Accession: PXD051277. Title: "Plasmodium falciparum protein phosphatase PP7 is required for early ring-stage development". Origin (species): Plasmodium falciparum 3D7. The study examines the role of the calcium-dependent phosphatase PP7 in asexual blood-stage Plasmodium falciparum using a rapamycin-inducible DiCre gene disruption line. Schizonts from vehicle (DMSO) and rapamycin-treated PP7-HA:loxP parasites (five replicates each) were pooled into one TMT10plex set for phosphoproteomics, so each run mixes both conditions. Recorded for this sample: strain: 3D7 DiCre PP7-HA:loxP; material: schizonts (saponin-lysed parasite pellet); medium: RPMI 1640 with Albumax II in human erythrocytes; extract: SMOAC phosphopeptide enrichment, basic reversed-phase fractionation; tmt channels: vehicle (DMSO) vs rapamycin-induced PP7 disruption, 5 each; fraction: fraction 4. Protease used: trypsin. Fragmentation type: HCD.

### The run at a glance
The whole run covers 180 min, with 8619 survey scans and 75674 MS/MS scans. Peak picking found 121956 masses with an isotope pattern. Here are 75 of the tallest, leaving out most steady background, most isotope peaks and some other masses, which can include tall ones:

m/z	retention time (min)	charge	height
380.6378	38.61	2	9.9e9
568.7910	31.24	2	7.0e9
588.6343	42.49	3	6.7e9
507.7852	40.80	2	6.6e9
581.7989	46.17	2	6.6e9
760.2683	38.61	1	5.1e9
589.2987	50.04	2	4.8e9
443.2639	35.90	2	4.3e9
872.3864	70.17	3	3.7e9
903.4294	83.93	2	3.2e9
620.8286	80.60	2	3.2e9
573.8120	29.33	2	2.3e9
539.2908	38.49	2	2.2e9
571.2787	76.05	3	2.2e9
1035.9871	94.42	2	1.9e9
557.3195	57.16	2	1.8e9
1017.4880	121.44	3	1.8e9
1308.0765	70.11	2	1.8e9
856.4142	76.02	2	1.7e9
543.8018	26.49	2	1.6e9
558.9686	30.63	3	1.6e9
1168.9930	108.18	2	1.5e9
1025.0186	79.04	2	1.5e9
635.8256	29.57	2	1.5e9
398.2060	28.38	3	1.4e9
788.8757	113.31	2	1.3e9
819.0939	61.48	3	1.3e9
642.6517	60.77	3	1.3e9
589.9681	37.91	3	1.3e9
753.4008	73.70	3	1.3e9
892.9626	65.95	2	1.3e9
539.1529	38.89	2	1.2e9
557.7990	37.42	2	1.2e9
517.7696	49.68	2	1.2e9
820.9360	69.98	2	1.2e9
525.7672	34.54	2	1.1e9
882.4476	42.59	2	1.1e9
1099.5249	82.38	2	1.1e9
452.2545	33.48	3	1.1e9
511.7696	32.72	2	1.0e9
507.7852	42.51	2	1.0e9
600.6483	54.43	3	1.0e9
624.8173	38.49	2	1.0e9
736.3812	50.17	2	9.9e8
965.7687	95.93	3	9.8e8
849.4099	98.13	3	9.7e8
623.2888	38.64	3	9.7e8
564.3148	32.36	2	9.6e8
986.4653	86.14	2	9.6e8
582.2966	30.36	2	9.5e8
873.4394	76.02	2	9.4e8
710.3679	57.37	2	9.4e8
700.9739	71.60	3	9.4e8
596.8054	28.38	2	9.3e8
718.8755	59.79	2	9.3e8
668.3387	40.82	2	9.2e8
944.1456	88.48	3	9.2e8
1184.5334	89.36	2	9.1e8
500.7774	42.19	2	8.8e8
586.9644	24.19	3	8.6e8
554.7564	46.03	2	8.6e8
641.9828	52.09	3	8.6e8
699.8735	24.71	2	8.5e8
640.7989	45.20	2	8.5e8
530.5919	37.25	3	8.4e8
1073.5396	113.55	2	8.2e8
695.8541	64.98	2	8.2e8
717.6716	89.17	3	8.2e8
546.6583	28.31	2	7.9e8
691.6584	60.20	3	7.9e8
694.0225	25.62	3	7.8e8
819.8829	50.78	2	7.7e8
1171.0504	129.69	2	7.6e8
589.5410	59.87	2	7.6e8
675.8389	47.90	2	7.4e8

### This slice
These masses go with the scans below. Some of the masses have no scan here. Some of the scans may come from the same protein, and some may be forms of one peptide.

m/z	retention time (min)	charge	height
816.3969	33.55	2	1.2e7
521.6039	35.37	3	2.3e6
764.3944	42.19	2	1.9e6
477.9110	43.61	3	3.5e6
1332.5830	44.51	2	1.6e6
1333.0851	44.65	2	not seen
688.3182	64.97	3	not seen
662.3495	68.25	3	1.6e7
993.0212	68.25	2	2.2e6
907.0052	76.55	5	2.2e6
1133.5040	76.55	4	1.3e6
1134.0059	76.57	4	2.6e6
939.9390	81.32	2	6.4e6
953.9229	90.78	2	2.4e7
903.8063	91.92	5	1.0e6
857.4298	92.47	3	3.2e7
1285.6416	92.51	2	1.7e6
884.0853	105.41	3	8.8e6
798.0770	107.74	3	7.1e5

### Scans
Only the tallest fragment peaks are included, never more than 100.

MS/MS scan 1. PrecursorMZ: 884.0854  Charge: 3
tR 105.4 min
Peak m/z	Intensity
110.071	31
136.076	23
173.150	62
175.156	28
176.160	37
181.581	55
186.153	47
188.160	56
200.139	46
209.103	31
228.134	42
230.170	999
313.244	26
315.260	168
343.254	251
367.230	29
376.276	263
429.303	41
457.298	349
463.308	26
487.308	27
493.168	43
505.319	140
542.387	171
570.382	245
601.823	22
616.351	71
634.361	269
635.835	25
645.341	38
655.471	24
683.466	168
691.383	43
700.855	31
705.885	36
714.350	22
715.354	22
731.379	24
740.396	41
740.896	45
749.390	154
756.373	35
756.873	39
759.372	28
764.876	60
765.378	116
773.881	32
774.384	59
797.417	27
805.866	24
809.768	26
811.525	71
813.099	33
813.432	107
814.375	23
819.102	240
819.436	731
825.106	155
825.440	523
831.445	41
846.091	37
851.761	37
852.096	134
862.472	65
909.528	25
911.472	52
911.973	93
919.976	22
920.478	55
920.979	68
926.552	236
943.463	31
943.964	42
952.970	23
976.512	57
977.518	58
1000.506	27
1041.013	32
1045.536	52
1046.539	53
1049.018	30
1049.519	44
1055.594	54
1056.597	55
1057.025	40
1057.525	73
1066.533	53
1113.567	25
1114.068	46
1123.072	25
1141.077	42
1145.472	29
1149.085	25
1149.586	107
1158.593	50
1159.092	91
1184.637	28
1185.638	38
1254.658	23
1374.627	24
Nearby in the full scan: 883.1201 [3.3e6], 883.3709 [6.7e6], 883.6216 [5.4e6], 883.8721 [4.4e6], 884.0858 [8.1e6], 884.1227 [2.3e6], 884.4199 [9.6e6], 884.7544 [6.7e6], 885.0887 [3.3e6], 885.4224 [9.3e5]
Rank 1: (tmt)-LNILQDEES(ph)RS(ph)NIDEEK(tmt), confident, 99%
Protein: Uncharacterized protein (PF3D7_1239800, Q8I525)
Marked peaks: 230.17 [tag ion]; 315.26 [a(1)]; 343.25 [b(1)]; 376.28 [y(1)]; 429.30 [a(2)]; 457.30 [b(2)]; 487.31 [y(2)-H2O]; 505.32 [y(2)]; 542.39 [a(3)]; 570.38 [b(3)]; 616.35 [y(3)-H2O]; 634.36 [y(3)]; 655.47 [a(4)]; 683.47 [b(4)]; 731.38 [y(4)-H2O]; 749.39 [y(4)]; 811.53 [b(5)]; 862.47 [y(5)]; 909.53 [b(6)-NH3]; 926.55 [b(6)]; 976.51 [y(6)]; 977.52 [y(6) isotope]; 1045.54 [y(7)-H3PO4]; 1046.54 [y(7)-H3PO4 isotope]; 1055.59 [b(7)]; 1056.60 [b(7) isotope]; 1184.64 [b(8)]; 1185.64 [b(8) isotope]

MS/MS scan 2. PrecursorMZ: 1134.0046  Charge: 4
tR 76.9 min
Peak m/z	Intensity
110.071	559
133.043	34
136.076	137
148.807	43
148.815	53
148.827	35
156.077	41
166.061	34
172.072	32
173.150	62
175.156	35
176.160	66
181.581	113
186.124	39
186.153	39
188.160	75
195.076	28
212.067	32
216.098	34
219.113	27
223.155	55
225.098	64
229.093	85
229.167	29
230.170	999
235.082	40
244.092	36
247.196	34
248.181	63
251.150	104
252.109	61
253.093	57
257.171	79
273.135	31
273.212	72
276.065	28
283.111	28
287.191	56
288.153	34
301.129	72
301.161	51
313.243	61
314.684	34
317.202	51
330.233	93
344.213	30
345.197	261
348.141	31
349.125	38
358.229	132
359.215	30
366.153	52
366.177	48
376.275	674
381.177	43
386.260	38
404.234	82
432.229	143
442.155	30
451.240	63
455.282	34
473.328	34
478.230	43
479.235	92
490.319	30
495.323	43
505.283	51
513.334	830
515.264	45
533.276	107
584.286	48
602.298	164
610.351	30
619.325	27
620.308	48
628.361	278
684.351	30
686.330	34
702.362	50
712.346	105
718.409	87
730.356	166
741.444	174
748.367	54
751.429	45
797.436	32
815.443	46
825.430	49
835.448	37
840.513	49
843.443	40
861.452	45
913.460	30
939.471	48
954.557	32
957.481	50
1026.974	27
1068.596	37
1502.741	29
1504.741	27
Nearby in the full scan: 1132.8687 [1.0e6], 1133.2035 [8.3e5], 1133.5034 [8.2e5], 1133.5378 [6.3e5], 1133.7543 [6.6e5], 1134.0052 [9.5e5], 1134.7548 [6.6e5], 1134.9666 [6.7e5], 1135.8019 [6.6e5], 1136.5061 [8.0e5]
Rank 1: (tmt)-DSTSQLNGC(cam)DNT(ph)EDIHLNNHYTADQM(ox)YNNVIDHK(tmt) picked at isotope +2, doubtful, 30%; or (tmt)-DSTSQLNGC(cam)DNTEDIHLNNHYT(ph)ADQM(ox)YNNVIDHK(tmt) picked at isotope +2, doubtful, 25%; or (tmt)-DSTSQLNGC(cam)DNTEDIHLNNHY(ph)TADQM(ox)YNNVIDHK(tmt) picked at isotope +2, doubtful, 10%; or (tmt)-DSTSQLNGC(cam)DNTEDIHLNNHYTADQM(ox)Y(ph)NNVIDHK(tmt) picked at isotope +2, doubtful, 10%
The fragments leave the site open.
Protein: AP complex subunit beta (PF3D7_0730200, Q8IBF8), if the peptide is right
Marked peaks for the leading candidate: 110.07 [immonium H]; 133.04 [immonium C(cam)]; 136.08 [immonium Y]; 172.07 [internal NG]; 216.10 [internal SQ]; 223.16 [internal IH-CO]; 225.10 [internal DH-CO]; 229.09 [internal NN]; 230.17 [tag ion]; 244.09 [internal DQ]; 251.15 [internal IH]; 252.11 [internal NH]; 253.09 [internal DH]; 257.17 [y(2)++]; 273.14 [internal HY-CO]; 276.07 [internal C(cam)D]; 301.13 [internal HY]; 314.68 [y(3)++]; 317.20 [a(1)]; 345.20 [b(1)]; 366.15 [internal NNH]; 366.18 [internal DIH]; 376.28 [y(1)]; 404.23 [a(2)]; 432.23 [b(2)]; 479.24 [internal HLNN]; 495.32 [y(2)-H2O]; 505.28 [a(3)]; 513.33 [y(2)]; 515.26 [b(3)-H2O]; 533.28 [b(3)]; 602.30 [b(4)-H2O]; 610.35 [y(3)-H2O]; 620.31 [b(4)]; 628.36 [y(3)]; 730.36 [b(5)-H2O]; 741.44 [y(4)]; 748.37 [b(5)]; 840.51 [y(5)]; 843.44 [b(6)-H2O]; 861.45 [b(6)]; 954.56 [y(6)]; 957.48 [b(7)-H2O]; 1068.60 [y(7)]

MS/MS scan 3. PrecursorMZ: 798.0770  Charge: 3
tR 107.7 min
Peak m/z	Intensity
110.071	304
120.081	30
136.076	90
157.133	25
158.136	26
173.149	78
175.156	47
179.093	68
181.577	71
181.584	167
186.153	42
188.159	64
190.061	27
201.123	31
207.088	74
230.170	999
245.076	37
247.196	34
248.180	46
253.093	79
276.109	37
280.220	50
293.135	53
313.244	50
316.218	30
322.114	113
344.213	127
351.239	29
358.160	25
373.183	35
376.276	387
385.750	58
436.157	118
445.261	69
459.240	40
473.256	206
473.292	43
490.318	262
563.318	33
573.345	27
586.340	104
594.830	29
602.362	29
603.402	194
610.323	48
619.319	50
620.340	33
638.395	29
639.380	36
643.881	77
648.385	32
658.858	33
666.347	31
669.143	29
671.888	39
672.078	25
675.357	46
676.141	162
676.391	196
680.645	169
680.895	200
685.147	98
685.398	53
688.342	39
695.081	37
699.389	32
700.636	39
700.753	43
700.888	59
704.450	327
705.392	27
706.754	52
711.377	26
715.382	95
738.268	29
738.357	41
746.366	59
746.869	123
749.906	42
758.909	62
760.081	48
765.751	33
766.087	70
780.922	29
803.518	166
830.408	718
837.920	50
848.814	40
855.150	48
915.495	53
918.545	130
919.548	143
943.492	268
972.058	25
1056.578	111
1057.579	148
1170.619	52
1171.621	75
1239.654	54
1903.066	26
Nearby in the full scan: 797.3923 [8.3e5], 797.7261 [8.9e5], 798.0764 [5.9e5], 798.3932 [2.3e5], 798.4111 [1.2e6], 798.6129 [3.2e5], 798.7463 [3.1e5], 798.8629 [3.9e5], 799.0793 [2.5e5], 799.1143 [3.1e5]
Rank 1: (tmt)-NELEDIINS(ph)HDVTLNK(tmt), confident, 99%
Protein: Uncharacterized protein (PF3D7_1239800, Q8I525)
Marked peaks: 110.07 [immonium H]; 201.12 [internal VT]; 230.17 [tag ion]; 245.08 [internal ED]; 253.09 [internal HD]; 316.22 [a(1)]; 344.21 [b(1)]; 358.16 [internal LED]; 376.28 [y(1)]; 445.26 [a(2)]; 473.26 [b(2)]; 473.29 [y(2)-NH3]; 490.32 [y(2)]; 586.34 [b(3)]; 603.40 [y(3)]; 704.45 [y(4)]; 715.38 [b(4)]; 746.37 [b(11)-H3PO4++]; 803.52 [y(5)]; 830.41 [b(5)]; 915.50 [a(6)]; 918.55 [y(6)]; 919.55 [y(6) isotope]; 943.49 [b(6)]; 1056.58 [b(7)]; 1170.62 [b(8)]; 1171.62 [b(8) isotope]

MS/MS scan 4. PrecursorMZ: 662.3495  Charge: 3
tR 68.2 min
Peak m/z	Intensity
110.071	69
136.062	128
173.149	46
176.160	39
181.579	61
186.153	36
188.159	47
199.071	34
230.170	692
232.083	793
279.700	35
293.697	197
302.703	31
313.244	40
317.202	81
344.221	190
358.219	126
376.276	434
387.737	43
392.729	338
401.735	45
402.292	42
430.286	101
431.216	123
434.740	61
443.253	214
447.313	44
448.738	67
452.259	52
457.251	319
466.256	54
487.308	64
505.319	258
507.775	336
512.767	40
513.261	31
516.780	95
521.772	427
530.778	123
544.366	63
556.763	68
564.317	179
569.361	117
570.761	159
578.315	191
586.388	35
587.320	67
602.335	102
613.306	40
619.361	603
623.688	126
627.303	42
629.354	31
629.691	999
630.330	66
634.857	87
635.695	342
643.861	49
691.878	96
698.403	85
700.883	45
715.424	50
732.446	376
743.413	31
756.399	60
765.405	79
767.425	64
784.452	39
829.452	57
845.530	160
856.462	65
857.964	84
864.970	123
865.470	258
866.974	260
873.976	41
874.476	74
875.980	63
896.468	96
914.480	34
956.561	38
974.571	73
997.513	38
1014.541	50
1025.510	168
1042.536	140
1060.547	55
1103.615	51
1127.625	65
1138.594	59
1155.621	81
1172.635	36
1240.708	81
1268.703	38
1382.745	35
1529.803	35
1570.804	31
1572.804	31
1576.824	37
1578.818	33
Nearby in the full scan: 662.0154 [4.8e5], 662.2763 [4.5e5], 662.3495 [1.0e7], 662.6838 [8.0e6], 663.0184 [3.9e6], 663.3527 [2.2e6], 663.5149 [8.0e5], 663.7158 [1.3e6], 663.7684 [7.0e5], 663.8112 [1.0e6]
Rank 1: (tmt)-SLRES(ph)EELLNEK(tmt), confident, 99%
Protein: Uncharacterized protein (PF3D7_1239800, Q8I525)
Marked peaks: 230.17 [tag ion]; 293.70 [b(3)++]; 317.20 [b(1)]; 358.22 [b(4)++]; 376.28 [y(1)]; 392.73 [b(5)-H3PO4++]; 402.29 [a(2)]; 430.29 [b(2)]; 457.25 [b(6)-H3PO4++]; 487.31 [y(2)-H2O]; 505.32 [y(2)]; 521.77 [b(7)-H3PO4++]; 569.36 [b(3)-NH3]; 570.76 [b(7)++]; 578.32 [b(8)-H3PO4++]; 586.39 [b(3)]; 602.34 [y(3)-NH3]; 619.36 [y(3)]; 627.30 [b(8)++]; 629.69 [precursor-H3PO4+++]; 634.86 [b(9)-H3PO4++]; 691.88 [b(10)-H3PO4++]; 698.40 [b(4)-NH3]; 715.42 [b(4)]; 732.45 [y(4)]; 756.40 [b(11)-H3PO4++]; 784.45 [b(5)-H3PO4]; 845.53 [y(5)]; 956.56 [y(6)-H2O]; 974.57 [y(6)]; 1042.54 [b(7)-H3PO4]; 1103.62 [y(7)]; 1155.62 [b(8)-H3PO4]; 1172.64 [y(8)-H3PO4]; 1268.70 [b(9)-H3PO4]; 1382.75 [b(10)-H3PO4]

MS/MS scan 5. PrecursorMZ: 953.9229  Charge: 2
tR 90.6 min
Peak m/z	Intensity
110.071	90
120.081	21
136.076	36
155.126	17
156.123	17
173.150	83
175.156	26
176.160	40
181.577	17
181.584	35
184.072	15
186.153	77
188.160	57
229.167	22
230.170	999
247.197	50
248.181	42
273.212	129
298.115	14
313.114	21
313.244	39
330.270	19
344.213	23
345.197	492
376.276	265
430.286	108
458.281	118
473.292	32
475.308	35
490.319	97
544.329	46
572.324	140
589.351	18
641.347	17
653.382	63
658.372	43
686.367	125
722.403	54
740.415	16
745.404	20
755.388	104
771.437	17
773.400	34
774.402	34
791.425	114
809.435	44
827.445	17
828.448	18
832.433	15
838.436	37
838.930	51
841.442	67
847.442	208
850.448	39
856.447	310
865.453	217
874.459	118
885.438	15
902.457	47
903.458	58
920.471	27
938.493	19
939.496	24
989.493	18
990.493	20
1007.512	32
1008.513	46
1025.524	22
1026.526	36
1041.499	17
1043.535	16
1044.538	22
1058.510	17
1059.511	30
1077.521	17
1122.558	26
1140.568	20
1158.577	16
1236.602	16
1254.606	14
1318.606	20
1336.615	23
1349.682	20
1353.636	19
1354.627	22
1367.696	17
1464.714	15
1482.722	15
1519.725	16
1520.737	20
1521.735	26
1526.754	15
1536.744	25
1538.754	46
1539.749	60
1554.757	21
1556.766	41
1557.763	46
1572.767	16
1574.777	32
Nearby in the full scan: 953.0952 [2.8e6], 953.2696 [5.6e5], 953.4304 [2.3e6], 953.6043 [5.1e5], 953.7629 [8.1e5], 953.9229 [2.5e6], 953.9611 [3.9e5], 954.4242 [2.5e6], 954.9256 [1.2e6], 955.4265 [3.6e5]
Rank 1: (tmt)-DLNNSFS(ph)S(ph)YNK(tmt), tentative, 55%; or (tmt)-DLNNS(ph)FSS(ph)YNK(tmt), doubtful, 35%; or (tmt)-DLNNS(ph)FS(ph)SYNK(tmt), doubtful, 10%
The fragments leave the site open.
Protein: Uncharacterized protein (PF3D7_1239800, Q8I525)
Marked peaks for the leading candidate: 120.08 [immonium F]; 136.08 [immonium Y]; 230.17 [tag ion]; 345.20 [b(1)]; 376.28 [y(1)]; 430.29 [a(2)]; 458.28 [b(2)]; 473.29 [y(2)-NH3]; 490.32 [y(2)]; 544.33 [a(3)]; 572.32 [b(3)]; 653.38 [y(3)]; 658.37 [a(4)]; 686.37 [b(4)]; 722.40 [y(4)-H3PO4]; 745.40 [a(5)]; 755.39 [b(5)-H2O]; 773.40 [b(5)]; 774.40 [b(5) isotope]; 902.46 [b(6)-H2O]; 920.47 [b(6)]; 989.49 [b(7)-H3PO4]; 990.49 [b(7)-H3PO4 isotope]

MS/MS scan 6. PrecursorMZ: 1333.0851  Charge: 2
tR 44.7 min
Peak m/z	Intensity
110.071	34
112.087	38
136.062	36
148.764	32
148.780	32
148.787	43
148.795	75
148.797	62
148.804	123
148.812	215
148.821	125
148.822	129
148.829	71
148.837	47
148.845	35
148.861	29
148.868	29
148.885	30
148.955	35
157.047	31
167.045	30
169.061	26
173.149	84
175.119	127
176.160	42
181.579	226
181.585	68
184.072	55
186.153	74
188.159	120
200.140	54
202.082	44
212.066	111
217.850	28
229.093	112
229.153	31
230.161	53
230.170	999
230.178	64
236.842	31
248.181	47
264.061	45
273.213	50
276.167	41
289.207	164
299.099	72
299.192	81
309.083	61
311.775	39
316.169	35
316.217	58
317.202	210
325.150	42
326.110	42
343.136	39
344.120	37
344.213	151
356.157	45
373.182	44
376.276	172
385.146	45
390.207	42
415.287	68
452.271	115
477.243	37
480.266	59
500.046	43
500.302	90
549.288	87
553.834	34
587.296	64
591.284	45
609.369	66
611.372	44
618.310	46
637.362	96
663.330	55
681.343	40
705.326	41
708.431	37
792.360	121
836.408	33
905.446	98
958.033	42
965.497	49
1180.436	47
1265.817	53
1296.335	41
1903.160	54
Rank 1: (tmt)-SYSNS(ph)NNNNNNNIISNNSNTR picked at isotope +1, leaning, 70%; or (tmt)-SYS(ph)NSNNNNNNNIISNNSNTR picked at isotope +1, doubtful, 25%
The fragments leave the site open.
Protein: Uncharacterized protein (PF3D7_1239800, Q8I525)
Marked peaks for the leading candidate: 112.09 [immonium R-NH3]; 175.12 [y(1)]; 230.17 [tag ion]; 276.17 [y(2)]; 289.21 [a(1)]; 317.20 [b(1)]; 373.18 [y(3)-NH3]; 390.21 [y(3)]; 452.27 [a(2)]; 477.24 [y(4)]; 480.27 [b(2)]; 549.29 [b(3)-H2O]; 591.28 [y(5)]; 663.33 [b(4)-H2O]; 681.34 [b(4)]; 705.33 [y(6)]; 792.36 [y(7)]; 905.45 [y(8)]

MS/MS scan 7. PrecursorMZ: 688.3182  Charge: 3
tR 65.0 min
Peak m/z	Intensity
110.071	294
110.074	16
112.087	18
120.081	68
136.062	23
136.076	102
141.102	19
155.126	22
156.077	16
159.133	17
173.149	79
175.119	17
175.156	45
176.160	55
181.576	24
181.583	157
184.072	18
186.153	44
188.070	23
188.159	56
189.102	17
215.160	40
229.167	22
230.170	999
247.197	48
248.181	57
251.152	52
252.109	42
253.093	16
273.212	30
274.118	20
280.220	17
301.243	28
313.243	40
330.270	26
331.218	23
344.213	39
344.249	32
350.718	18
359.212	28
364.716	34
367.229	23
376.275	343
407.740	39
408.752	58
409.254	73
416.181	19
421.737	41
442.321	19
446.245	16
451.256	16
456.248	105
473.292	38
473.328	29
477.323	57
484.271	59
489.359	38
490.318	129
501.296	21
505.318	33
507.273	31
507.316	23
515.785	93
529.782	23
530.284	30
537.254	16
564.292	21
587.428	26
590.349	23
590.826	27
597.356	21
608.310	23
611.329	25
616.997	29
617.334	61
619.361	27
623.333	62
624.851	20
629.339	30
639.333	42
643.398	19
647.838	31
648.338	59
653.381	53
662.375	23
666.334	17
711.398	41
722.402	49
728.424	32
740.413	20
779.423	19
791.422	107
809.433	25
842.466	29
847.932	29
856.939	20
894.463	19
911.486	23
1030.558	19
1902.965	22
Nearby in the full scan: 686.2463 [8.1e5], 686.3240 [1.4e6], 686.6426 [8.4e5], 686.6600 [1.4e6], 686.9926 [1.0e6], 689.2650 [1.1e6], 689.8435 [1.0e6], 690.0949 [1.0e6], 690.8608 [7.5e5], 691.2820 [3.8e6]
Rank 1: (tmt)-RDLNNS(ph)FS(ph)SYNK(tmt), leaning, 80%; or (tmt)-RDLNNS(ph)FSS(ph)YNK(tmt), doubtful, 15%
The fragments leave the site open.
Protein: Uncharacterized protein (PF3D7_1239800, Q8I525)
Marked peaks for the leading candidate: 112.09 [immonium R-NH3]; 120.08 [immonium F]; 136.08 [immonium Y]; 230.17 [tag ion]; 251.15 [b(2)++]; 364.72 [b(4)++]; 376.28 [y(1)]; 421.74 [b(5)++]; 456.25 [b(6)-H3PO4++]; 473.29 [y(2)-NH3]; 484.27 [b(2)-NH3]; 490.32 [y(2)]; 501.30 [b(2)]; 529.78 [b(7)-H3PO4++]; 530.28 [b(7)-H3PO4++ isotope]; 597.36 [b(3)-NH3]; 653.38 [y(3)]; 711.40 [b(4)-NH3]; 722.40 [y(4)-H2O]; 728.42 [b(4)]; 740.41 [y(4)]; 809.43 [y(5)-H3PO4]; 842.47 [b(5)]; 911.49 [b(6)-H3PO4]

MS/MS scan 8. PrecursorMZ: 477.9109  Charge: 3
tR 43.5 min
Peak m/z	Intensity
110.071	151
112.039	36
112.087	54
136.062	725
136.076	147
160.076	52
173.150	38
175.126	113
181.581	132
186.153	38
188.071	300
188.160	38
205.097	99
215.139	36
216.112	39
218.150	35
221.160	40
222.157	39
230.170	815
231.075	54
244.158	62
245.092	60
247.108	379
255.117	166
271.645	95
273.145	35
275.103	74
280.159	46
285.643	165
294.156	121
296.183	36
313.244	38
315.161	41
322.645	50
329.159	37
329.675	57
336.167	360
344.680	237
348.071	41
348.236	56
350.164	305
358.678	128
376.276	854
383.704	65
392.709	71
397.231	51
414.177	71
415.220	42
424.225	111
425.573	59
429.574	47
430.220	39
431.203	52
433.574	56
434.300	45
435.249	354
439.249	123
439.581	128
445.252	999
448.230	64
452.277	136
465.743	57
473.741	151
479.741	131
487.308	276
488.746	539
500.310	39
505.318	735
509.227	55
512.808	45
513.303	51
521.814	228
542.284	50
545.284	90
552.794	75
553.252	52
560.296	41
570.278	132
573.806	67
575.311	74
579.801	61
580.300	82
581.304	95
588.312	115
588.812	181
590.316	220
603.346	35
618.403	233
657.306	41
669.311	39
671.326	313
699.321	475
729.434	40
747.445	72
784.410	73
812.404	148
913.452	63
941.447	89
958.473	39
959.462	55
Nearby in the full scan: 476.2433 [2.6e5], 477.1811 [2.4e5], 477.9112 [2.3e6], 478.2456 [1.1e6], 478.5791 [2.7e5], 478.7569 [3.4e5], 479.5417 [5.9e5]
Rank 1: (tmt)-ENNQPY(ph)K(tmt) picked at isotope +1, doubtful, 30%
Protein: Uncharacterized protein (PF3D7_1239800, Q8I525), if the peptide is right
Marked peaks: 136.08 [immonium Y]; 230.17 [tag ion]; 350.16 [y(3)-NH3++]; 358.68 [y(3)++]; 376.28 [y(1)]; 445.25 [a(2)]; 479.74 [y(5)++]; 570.28 [b(3)-NH3]; 699.32 [y(3)-NH3]; 784.41 [a(5)]; 812.40 [b(5)]; 941.45 [y(5)-NH3]; 958.47 [y(5)]

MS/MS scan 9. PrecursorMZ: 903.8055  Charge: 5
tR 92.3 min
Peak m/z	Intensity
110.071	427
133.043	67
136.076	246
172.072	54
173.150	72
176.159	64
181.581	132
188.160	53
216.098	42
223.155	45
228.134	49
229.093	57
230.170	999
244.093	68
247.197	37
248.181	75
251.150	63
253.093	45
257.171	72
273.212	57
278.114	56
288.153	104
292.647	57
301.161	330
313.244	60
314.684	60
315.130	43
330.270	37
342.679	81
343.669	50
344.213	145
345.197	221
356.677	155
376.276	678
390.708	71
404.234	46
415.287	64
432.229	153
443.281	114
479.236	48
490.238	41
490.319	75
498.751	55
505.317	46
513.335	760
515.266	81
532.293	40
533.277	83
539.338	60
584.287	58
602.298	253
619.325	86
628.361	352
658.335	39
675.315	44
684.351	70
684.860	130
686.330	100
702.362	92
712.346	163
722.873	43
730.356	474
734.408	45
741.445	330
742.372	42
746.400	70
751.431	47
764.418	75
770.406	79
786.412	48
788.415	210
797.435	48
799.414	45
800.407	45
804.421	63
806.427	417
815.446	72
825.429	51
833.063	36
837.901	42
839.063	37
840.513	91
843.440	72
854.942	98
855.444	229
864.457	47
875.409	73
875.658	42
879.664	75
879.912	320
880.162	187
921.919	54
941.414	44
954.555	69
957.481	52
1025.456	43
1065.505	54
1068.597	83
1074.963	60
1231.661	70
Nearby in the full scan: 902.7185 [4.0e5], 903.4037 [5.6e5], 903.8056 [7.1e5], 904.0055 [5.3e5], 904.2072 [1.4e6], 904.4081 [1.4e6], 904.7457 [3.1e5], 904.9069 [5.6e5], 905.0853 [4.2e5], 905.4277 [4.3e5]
Rank 1: (tmt)-DSTS(ph)QLNGC(cam)DNTEDIHLNNHYTADQMYNNVIDHK(tmt), fairly confident, 85%
Protein: AP complex subunit beta (PF3D7_0730200, Q8IBF8)
Marked peaks: 110.07 [immonium H]; 133.04 [immonium C(cam)]; 136.08 [immonium Y]; 230.17 [tag ion]; 257.17 [y(2)++]; 314.68 [y(3)++]; 315.13 [internal ADQ]; 345.20 [b(1)]; 376.28 [y(1)]; 404.23 [a(2)]; 432.23 [b(2)]; 479.24 [internal HLNN]; 513.34 [y(2)]; 515.27 [b(3)-H2O]; 533.28 [b(3)]; 602.30 [b(4)-H3PO4]; 628.36 [y(3)]; 730.36 [b(5)-H3PO4]; 741.45 [y(4)]; 840.51 [y(5)]; 843.44 [b(6)-H3PO4]; 941.41 [b(6)]; 954.56 [y(6)]; 957.48 [b(7)-H3PO4]; 1068.60 [y(7)]; 1231.66 [y(8)]

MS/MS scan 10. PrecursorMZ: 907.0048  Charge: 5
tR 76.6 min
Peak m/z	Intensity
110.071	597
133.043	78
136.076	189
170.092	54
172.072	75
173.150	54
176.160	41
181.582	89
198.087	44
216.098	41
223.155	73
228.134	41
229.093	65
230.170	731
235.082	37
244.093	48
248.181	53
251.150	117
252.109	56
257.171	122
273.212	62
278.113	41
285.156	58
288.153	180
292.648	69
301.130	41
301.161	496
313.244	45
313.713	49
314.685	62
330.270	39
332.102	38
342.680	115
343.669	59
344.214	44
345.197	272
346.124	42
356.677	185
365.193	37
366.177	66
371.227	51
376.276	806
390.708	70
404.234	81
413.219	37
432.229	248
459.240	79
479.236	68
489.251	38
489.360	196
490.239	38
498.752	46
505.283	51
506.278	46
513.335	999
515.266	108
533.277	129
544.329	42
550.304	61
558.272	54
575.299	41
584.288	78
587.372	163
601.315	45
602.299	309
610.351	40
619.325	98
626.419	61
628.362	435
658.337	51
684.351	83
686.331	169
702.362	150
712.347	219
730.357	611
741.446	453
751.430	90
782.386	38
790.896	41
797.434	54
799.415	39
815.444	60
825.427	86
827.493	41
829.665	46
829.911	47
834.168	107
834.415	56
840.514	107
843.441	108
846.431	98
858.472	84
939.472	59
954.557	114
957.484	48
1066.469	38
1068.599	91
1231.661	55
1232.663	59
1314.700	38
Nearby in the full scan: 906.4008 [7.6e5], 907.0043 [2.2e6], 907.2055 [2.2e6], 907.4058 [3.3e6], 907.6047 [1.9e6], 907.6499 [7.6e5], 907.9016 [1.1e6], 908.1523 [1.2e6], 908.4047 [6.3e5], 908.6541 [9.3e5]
Compared with scan 9, the neutral mass is about 16.00 Da heavier. Recurring here: scan 9's y(2)++, y(3), y(3)++, y(4), y(5), y(6), y(7) and y(8).
Rank 1: (tmt)-DSTS(ph)QLNGC(cam)DNTEDIHLNNHYTADQM(ox)YNNVIDHK(tmt), fairly confident, 90%
Protein: AP complex subunit beta (PF3D7_0730200, Q8IBF8)
Marked peaks: 110.07 [immonium H]; 133.04 [immonium C(cam)]; 136.08 [immonium Y]; 172.07 [internal NG]; 198.09 [internal NT-H2O]; 216.10 [internal NT]; 223.16 [internal IH-CO]; 228.13 [internal LN]; 229.09 [internal NN]; 230.17 [tag ion]; 244.09 [internal DQ]; 251.15 [internal IH]; 252.11 [internal NH]; 257.17 [y(2)++]; 278.11 [internal YN]; 285.16 [internal LNG]; 301.13 [internal HY]; 314.69 [y(3)++]; 332.10 [internal NGC(cam)]; 345.20 [b(1)]; 346.12 [internal TED]; 365.19 [internal HLN]; 366.18 [internal DIH]; 371.23 [y(4)++]; 376.28 [y(1)]; 404.23 [a(2)]; 432.23 [b(2)]; 479.24 [internal HLNN]; 505.28 [a(3)]; 513.34 [y(2)]; 515.27 [b(3)-H2O]; 533.28 [b(3)]; 602.30 [b(4)-H3PO4]; 610.35 [y(3)-H2O]; 628.36 [y(3)]; 730.36 [b(5)-H3PO4]; 741.45 [y(4)]; 840.51 [y(5)]; 843.44 [b(6)-H3PO4]; 954.56 [y(6)]; 957.48 [b(7)-H3PO4]; 1068.60 [y(7)]; 1231.66 [y(8)]; 1232.66 [y(8) isotope]; 1314.70 [y(9)-CH4SO]

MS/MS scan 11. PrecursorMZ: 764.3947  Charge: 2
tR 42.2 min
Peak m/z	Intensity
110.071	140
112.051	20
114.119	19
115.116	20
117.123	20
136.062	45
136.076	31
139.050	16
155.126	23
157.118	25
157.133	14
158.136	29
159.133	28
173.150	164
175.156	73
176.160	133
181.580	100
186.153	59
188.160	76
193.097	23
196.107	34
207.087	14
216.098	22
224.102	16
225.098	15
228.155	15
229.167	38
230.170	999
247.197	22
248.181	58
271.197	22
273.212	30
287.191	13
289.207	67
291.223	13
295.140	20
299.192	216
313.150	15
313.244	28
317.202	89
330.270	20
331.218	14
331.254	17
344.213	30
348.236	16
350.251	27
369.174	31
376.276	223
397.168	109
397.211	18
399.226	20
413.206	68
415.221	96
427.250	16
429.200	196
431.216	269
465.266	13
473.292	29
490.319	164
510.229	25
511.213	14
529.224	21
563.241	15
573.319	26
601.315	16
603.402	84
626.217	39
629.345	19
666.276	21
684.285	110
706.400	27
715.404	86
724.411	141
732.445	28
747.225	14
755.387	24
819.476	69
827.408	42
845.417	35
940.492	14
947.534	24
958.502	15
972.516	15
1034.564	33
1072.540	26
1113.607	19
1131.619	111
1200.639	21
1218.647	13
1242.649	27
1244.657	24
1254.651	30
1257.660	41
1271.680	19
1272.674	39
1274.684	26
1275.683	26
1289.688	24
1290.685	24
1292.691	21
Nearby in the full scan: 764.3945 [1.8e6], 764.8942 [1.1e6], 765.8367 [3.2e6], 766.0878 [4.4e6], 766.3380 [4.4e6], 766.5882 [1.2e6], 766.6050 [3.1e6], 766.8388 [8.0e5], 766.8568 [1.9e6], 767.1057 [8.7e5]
Rank 1: (tmt)-S(ph)PSQSEINK(tmt), confident, 99%
Protein: AP complex subunit beta (PF3D7_0730200, Q8IBF8)
Marked peaks: 230.17 [tag ion]; 369.17 [a(1)]; 376.28 [y(1)]; 397.17 [b(1)]; 465.27 [y(6)-H2O++]; 473.29 [y(2)-NH3]; 490.32 [y(2)]; 563.24 [b(3)-H2O]; 603.40 [y(3)]; 715.40 [precursor-H3PO4++]; 732.45 [y(4)]; 755.39 [precursor-H2O++]; 819.48 [y(5)]; 827.41 [b(6)-H3PO4]; 940.49 [b(7)-H3PO4]; 947.53 [y(6)]; 1034.56 [y(7)]; 1113.61 [y(8)-H2O]; 1131.62 [y(8)]

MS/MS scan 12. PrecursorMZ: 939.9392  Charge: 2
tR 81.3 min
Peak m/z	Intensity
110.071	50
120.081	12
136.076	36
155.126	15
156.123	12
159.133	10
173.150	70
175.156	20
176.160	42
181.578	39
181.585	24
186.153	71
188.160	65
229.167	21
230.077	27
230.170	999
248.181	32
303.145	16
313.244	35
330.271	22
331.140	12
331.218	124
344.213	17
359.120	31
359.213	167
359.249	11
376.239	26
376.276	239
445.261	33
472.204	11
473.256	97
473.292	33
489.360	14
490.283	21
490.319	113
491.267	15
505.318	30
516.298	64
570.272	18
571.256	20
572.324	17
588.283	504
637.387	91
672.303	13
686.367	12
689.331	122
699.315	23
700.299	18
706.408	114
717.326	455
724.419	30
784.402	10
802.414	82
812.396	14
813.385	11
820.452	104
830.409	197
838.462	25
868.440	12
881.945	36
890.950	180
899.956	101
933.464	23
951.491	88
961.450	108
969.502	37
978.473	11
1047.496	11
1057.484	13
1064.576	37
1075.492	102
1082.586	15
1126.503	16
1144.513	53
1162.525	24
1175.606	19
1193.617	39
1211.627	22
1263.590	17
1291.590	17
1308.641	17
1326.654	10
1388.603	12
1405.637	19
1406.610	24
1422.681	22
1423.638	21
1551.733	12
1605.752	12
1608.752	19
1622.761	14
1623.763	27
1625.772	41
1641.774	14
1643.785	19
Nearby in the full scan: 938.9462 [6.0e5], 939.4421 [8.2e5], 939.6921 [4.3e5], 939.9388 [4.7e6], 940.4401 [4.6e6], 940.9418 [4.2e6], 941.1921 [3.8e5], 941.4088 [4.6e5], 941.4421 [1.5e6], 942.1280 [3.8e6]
Rank 1: (tmt)-ENDEIMNS(ph)FNK(tmt), confident, 99%
Protein: Uncharacterized protein (PF3D7_1239800, Q8I525)
Marked peaks: 120.08 [immonium F]; 230.08 [internal ND]; 230.17 [tag ion]; 331.22 [a(1)]; 359.12 [internal NDE]; 359.21 [b(1)]; 359.25 [y(1)-NH3]; 376.28 [y(1)]; 445.26 [a(2)]; 472.20 [internal NDEI]; 473.26 [b(2)]; 473.29 [y(2)-NH3]; 490.32 [y(2)]; 570.27 [b(3)-H2O]; 571.26 [b(3)-NH3]; 588.28 [b(3)]; 637.39 [y(3)]; 689.33 [a(4)]; 699.32 [b(4)-H2O]; 700.30 [b(4)-NH3]; 706.41 [y(4)-H3PO4]; 717.33 [b(4)]; 802.41 [a(5)]; 812.40 [b(5)-H2O]; 813.39 [b(5)-NH3]; 820.45 [y(5)-H3PO4]; 830.41 [b(5)]; 890.95 [precursor-H3PO4++]; 951.49 [y(6)-H3PO4]; 961.45 [b(6)]; 1047.50 [a(7)]; 1057.48 [b(7)-H2O]; 1064.58 [y(7)-H3PO4]; 1075.49 [b(7)]; 1144.51 [b(8)-H3PO4]; 1193.62 [y(8)-H3PO4]; 1291.59 [y(8)]; 1308.64 [y(9)-H3PO4]; 1388.60 [y(9)-H2O]; 1405.64 [b(10)-H3PO4]; 1406.61 [y(9)]; 1422.68 [y(10)-H3PO4]

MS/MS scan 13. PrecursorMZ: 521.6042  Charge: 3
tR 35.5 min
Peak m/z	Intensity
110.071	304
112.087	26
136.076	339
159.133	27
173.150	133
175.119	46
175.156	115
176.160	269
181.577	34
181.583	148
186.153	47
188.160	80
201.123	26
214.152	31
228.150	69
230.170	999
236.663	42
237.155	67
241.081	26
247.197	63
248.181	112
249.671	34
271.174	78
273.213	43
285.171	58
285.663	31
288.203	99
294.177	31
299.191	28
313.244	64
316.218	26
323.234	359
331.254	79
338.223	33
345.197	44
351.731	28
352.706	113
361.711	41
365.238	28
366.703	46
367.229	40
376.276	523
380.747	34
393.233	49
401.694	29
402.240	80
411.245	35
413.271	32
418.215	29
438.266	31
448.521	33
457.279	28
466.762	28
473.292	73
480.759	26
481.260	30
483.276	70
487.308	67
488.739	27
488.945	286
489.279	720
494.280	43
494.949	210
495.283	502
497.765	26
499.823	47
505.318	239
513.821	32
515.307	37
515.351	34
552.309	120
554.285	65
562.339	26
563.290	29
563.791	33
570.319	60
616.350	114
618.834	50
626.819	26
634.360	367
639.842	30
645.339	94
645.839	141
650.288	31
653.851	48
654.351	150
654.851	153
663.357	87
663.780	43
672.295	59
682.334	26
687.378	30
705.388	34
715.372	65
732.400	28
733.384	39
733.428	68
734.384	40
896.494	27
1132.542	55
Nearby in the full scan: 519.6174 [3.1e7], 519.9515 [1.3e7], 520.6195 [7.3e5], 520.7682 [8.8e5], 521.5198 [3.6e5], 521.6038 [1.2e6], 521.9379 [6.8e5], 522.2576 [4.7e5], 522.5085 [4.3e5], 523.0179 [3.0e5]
Rank 1: (tmt)-S(ph)RNYVEEK(tmt), confident, 99%
Protein: 40S ribosomal protein S10, putative (PF3D7_0719700, Q8IBQ5)
Marked peaks: 112.09 [immonium R-NH3]; 136.08 [immonium Y]; 228.15 [b(2)-H3PO4++]; 230.17 [tag ion]; 285.17 [b(3)-H3PO4++]; 366.70 [b(4)-H3PO4++]; 376.28 [y(1)]; 480.76 [b(6)-H3PO4++]; 481.26 [b(6)-H3PO4++ isotope]; 487.31 [y(2)-H2O]; 488.95 [precursor-H3PO4+++]; 505.32 [y(2)]; 616.35 [y(3)-H2O]; 634.36 [y(3)]; 650.29 [b(3)-NH3]; 732.40 [b(4)-H3PO4]; 733.43 [y(4)]; 896.49 [y(5)]

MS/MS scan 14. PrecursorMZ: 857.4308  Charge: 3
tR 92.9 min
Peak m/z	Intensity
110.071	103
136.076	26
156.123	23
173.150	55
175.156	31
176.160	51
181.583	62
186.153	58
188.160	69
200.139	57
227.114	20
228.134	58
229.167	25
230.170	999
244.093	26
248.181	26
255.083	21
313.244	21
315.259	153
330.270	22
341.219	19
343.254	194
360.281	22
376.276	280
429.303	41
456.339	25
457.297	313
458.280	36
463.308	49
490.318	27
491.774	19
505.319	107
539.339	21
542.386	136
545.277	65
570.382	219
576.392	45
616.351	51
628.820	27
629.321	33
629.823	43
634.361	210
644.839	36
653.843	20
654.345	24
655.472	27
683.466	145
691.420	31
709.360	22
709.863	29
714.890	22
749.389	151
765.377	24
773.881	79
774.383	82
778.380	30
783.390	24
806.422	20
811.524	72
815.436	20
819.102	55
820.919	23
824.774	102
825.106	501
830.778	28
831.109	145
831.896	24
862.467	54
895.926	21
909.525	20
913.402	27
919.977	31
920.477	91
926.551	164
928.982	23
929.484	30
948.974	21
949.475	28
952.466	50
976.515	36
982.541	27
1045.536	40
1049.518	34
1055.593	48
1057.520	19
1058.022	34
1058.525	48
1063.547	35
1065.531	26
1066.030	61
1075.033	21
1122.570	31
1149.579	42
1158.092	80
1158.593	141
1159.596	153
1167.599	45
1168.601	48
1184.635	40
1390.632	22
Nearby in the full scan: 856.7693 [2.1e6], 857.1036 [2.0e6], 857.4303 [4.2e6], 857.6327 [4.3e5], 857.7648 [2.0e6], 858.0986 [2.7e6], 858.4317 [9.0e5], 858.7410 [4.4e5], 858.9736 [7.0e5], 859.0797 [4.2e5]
Relative to scan 1, the neutral mass is about 79.96 Da lighter. Recurring here: that scan's b(7), b(8), y(1), y(2), y(3), y(4), y(5) and y(6).
Rank 1: (tmt)-LNILQDEES(ph)RSNIDEEK(tmt), fairly confident, 85%; or (tmt)-LNILQDEESRS(ph)NIDEEK(tmt), doubtful, 15%
The fragments leave the site open.
Protein: Uncharacterized protein (PF3D7_1239800, Q8I525)
Marked peaks for the leading candidate: 230.17 [tag ion]; 315.26 [a(1)]; 341.22 [internal NIL]; 343.25 [b(1)]; 376.28 [y(1)]; 429.30 [a(2)]; 457.30 [b(2)]; 505.32 [y(2)]; 542.39 [a(3)]; 570.38 [b(3)]; 616.35 [y(3)-H2O]; 634.36 [y(3)]; 644.84 [y(9)-H3PO4++]; 655.47 [a(4)]; 683.47 [b(4)]; 709.36 [y(10)-H3PO4++]; 709.86 [y(10)-H3PO4++ isotope]; 749.39 [y(4)]; 773.88 [y(11)-H3PO4++]; 774.38 [y(11)-H3PO4++ isotope]; 811.52 [b(5)]; 824.77 [precursor-H3PO4+++]; 862.47 [y(5)]; 909.53 [b(6)-NH3]; 919.98 [b(14)-H3PO4++]; 926.55 [b(6)]; 976.52 [y(6)]; 1045.54 [y(7)-H2O]; 1055.59 [b(7)]; 1063.55 [y(7)]; 1065.53 [y(16)-H3PO4++]; 1066.03 [y(16)-H3PO4++ isotope]; 1167.60 [b(8)-NH3]; 1168.60 [b(8)-NH3 isotope]; 1184.64 [b(8)]

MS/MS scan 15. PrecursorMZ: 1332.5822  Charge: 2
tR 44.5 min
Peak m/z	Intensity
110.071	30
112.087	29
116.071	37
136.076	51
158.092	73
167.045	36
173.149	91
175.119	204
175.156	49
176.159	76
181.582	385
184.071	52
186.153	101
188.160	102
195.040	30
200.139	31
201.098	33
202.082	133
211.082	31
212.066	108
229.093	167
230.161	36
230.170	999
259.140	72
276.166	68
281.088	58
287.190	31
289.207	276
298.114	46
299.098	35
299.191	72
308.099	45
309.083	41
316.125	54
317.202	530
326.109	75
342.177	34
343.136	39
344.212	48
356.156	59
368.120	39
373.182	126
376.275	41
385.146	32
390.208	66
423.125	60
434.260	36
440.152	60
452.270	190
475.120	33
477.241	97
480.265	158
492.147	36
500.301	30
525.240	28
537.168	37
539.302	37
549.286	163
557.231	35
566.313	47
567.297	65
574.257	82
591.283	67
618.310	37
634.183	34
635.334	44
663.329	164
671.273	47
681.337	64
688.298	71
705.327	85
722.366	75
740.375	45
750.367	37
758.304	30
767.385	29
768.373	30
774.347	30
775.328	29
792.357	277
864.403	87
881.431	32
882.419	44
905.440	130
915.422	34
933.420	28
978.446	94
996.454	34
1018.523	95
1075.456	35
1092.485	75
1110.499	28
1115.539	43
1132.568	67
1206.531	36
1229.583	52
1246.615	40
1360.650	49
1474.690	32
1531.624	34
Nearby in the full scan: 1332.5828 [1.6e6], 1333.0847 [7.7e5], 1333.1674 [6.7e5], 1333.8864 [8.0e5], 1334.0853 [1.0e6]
Rank 1: (tmt)-SYSNS(ph)NNNNNNNIISNNSNTR, confident, 98%
Protein: Uncharacterized protein (PF3D7_1239800, Q8I525)
Marked peaks: 112.09 [immonium R-NH3]; 136.08 [immonium Y]; 158.09 [y(1)-NH3]; 175.12 [y(1)]; 184.07 [internal SN-H2O]; 201.10 [internal NN-CO]; 202.08 [internal SN]; 229.09 [internal NN]; 230.17 [tag ion]; 259.14 [y(2)-NH3]; 276.17 [y(2)]; 289.21 [a(1)]; 298.11 [internal SNN-H2O]; 316.13 [internal SNN]; 317.20 [b(1)]; 342.18 [internal NNI]; 343.14 [internal NNN]; 373.18 [y(3)-NH3]; 390.21 [y(3)]; 452.27 [a(2)]; 477.24 [y(4)]; 480.27 [b(2)]; 539.30 [a(3)]; 549.29 [b(3)-H2O]; 567.30 [b(3)]; 574.26 [y(5)-NH3]; 591.28 [y(5)]; 663.33 [b(4)-H2O]; 681.34 [b(4)]; 688.30 [y(6)-NH3]; 705.33 [y(6)]; 750.37 [b(5)-H3PO4]; 774.35 [y(7)-H2O]; 775.33 [y(7)-NH3]; 792.36 [y(7)]; 864.40 [b(6)-H3PO4]; 905.44 [y(8)]; 978.45 [b(7)-H3PO4]; 1018.52 [y(9)]; 1092.49 [b(8)-H3PO4]; 1115.54 [y(10)-NH3]; 1132.57 [y(10)]; 1206.53 [b(9)-H3PO4]; 1229.58 [y(11)-NH3]; 1246.62 [y(11)]; 1360.65 [y(12)]; 1474.69 [y(13)]

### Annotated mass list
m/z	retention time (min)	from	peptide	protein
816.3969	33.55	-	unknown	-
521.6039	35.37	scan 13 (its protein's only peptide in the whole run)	(tmt)-S(ph)RNYVEEK(tmt)	40S ribosomal protein S10, putative (Q8IBQ5) (rests on one peptide)
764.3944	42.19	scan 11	(tmt)-S(ph)PSQSEINK(tmt)	AP complex subunit beta (Q8IBF8)
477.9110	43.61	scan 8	(tmt)-ENNQPY(ph)K(tmt) picked at isotope +1 (only a guess)	Uncharacterized protein (Q8I525), if the peptide is right
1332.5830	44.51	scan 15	(tmt)-SYSNS(ph)NNNNNNNIISNNSNTR	Uncharacterized protein (Q8I525)
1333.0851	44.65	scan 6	(tmt)-SYSNS(ph)NNNNNNNIISNNSNTR picked at isotope +1 (site uncertain)	Uncharacterized protein (Q8I525)
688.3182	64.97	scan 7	(tmt)-RDLNNS(ph)FS(ph)SYNK(tmt) (site uncertain)	Uncharacterized protein (Q8I525)
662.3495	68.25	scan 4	(tmt)-SLRES(ph)EELLNEK(tmt)	Uncharacterized protein (Q8I525)
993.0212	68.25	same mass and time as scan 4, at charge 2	(tmt)-SLRES(ph)EELLNEK(tmt)	Uncharacterized protein (Q8I525)
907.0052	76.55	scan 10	(tmt)-DSTS(ph)QLNGC(cam)DNTEDIHLNNHYTADQM(ox)YNNVIDHK(tmt)	AP complex subunit beta (Q8IBF8)
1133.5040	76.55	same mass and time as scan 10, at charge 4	(tmt)-DSTS(ph)QLNGC(cam)DNTEDIHLNNHYTADQM(ox)YNNVIDHK(tmt)	AP complex subunit beta (Q8IBF8)
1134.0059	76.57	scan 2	(tmt)-DSTSQLNGC(cam)DNT(ph)EDIHLNNHYTADQM(ox)YNNVIDHK(tmt) picked at isotope +2 (only a guess)	AP complex subunit beta (Q8IBF8), if the peptide is right
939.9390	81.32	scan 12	(tmt)-ENDEIMNS(ph)FNK(tmt)	Uncharacterized protein (Q8I525)
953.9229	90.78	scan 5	(tmt)-DLNNSFS(ph)S(ph)YNK(tmt) (site uncertain)	Uncharacterized protein (Q8I525)
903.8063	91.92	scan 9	(tmt)-DSTS(ph)QLNGC(cam)DNTEDIHLNNHYTADQMYNNVIDHK(tmt)	AP complex subunit beta (Q8IBF8)
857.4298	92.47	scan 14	(tmt)-LNILQDEES(ph)RSNIDEEK(tmt) (site uncertain)	Uncharacterized protein (Q8I525)
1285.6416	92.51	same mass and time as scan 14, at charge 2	(tmt)-LNILQDEES(ph)RSNIDEEK(tmt) (site uncertain)	Uncharacterized protein (Q8I525)
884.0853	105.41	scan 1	(tmt)-LNILQDEES(ph)RS(ph)NIDEEK(tmt)	Uncharacterized protein (Q8I525)
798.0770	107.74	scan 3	(tmt)-NELEDIINS(ph)HDVTLNK(tmt)	Uncharacterized protein (Q8I525)

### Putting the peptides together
- Scans 1, 3, 4, 5, 6, 7, 12, 14 and 15: 7 peptides of Uncharacterized protein (PF3D7_1239800, Q8I525). These scans cover residues 3748-3759, 4291-4302, 4632-4652, 4692-4702, 5054-5069 and 5159-5175 of its 5767 residues. Scan 8 may belong here too.
- Scans 9, 10 and 11: 2 peptides of AP complex subunit beta (PF3D7_0730200, Q8IBF8). These scans cover residues 2-10 and 600-633 of its 858 residues. Scan 2 may belong here too.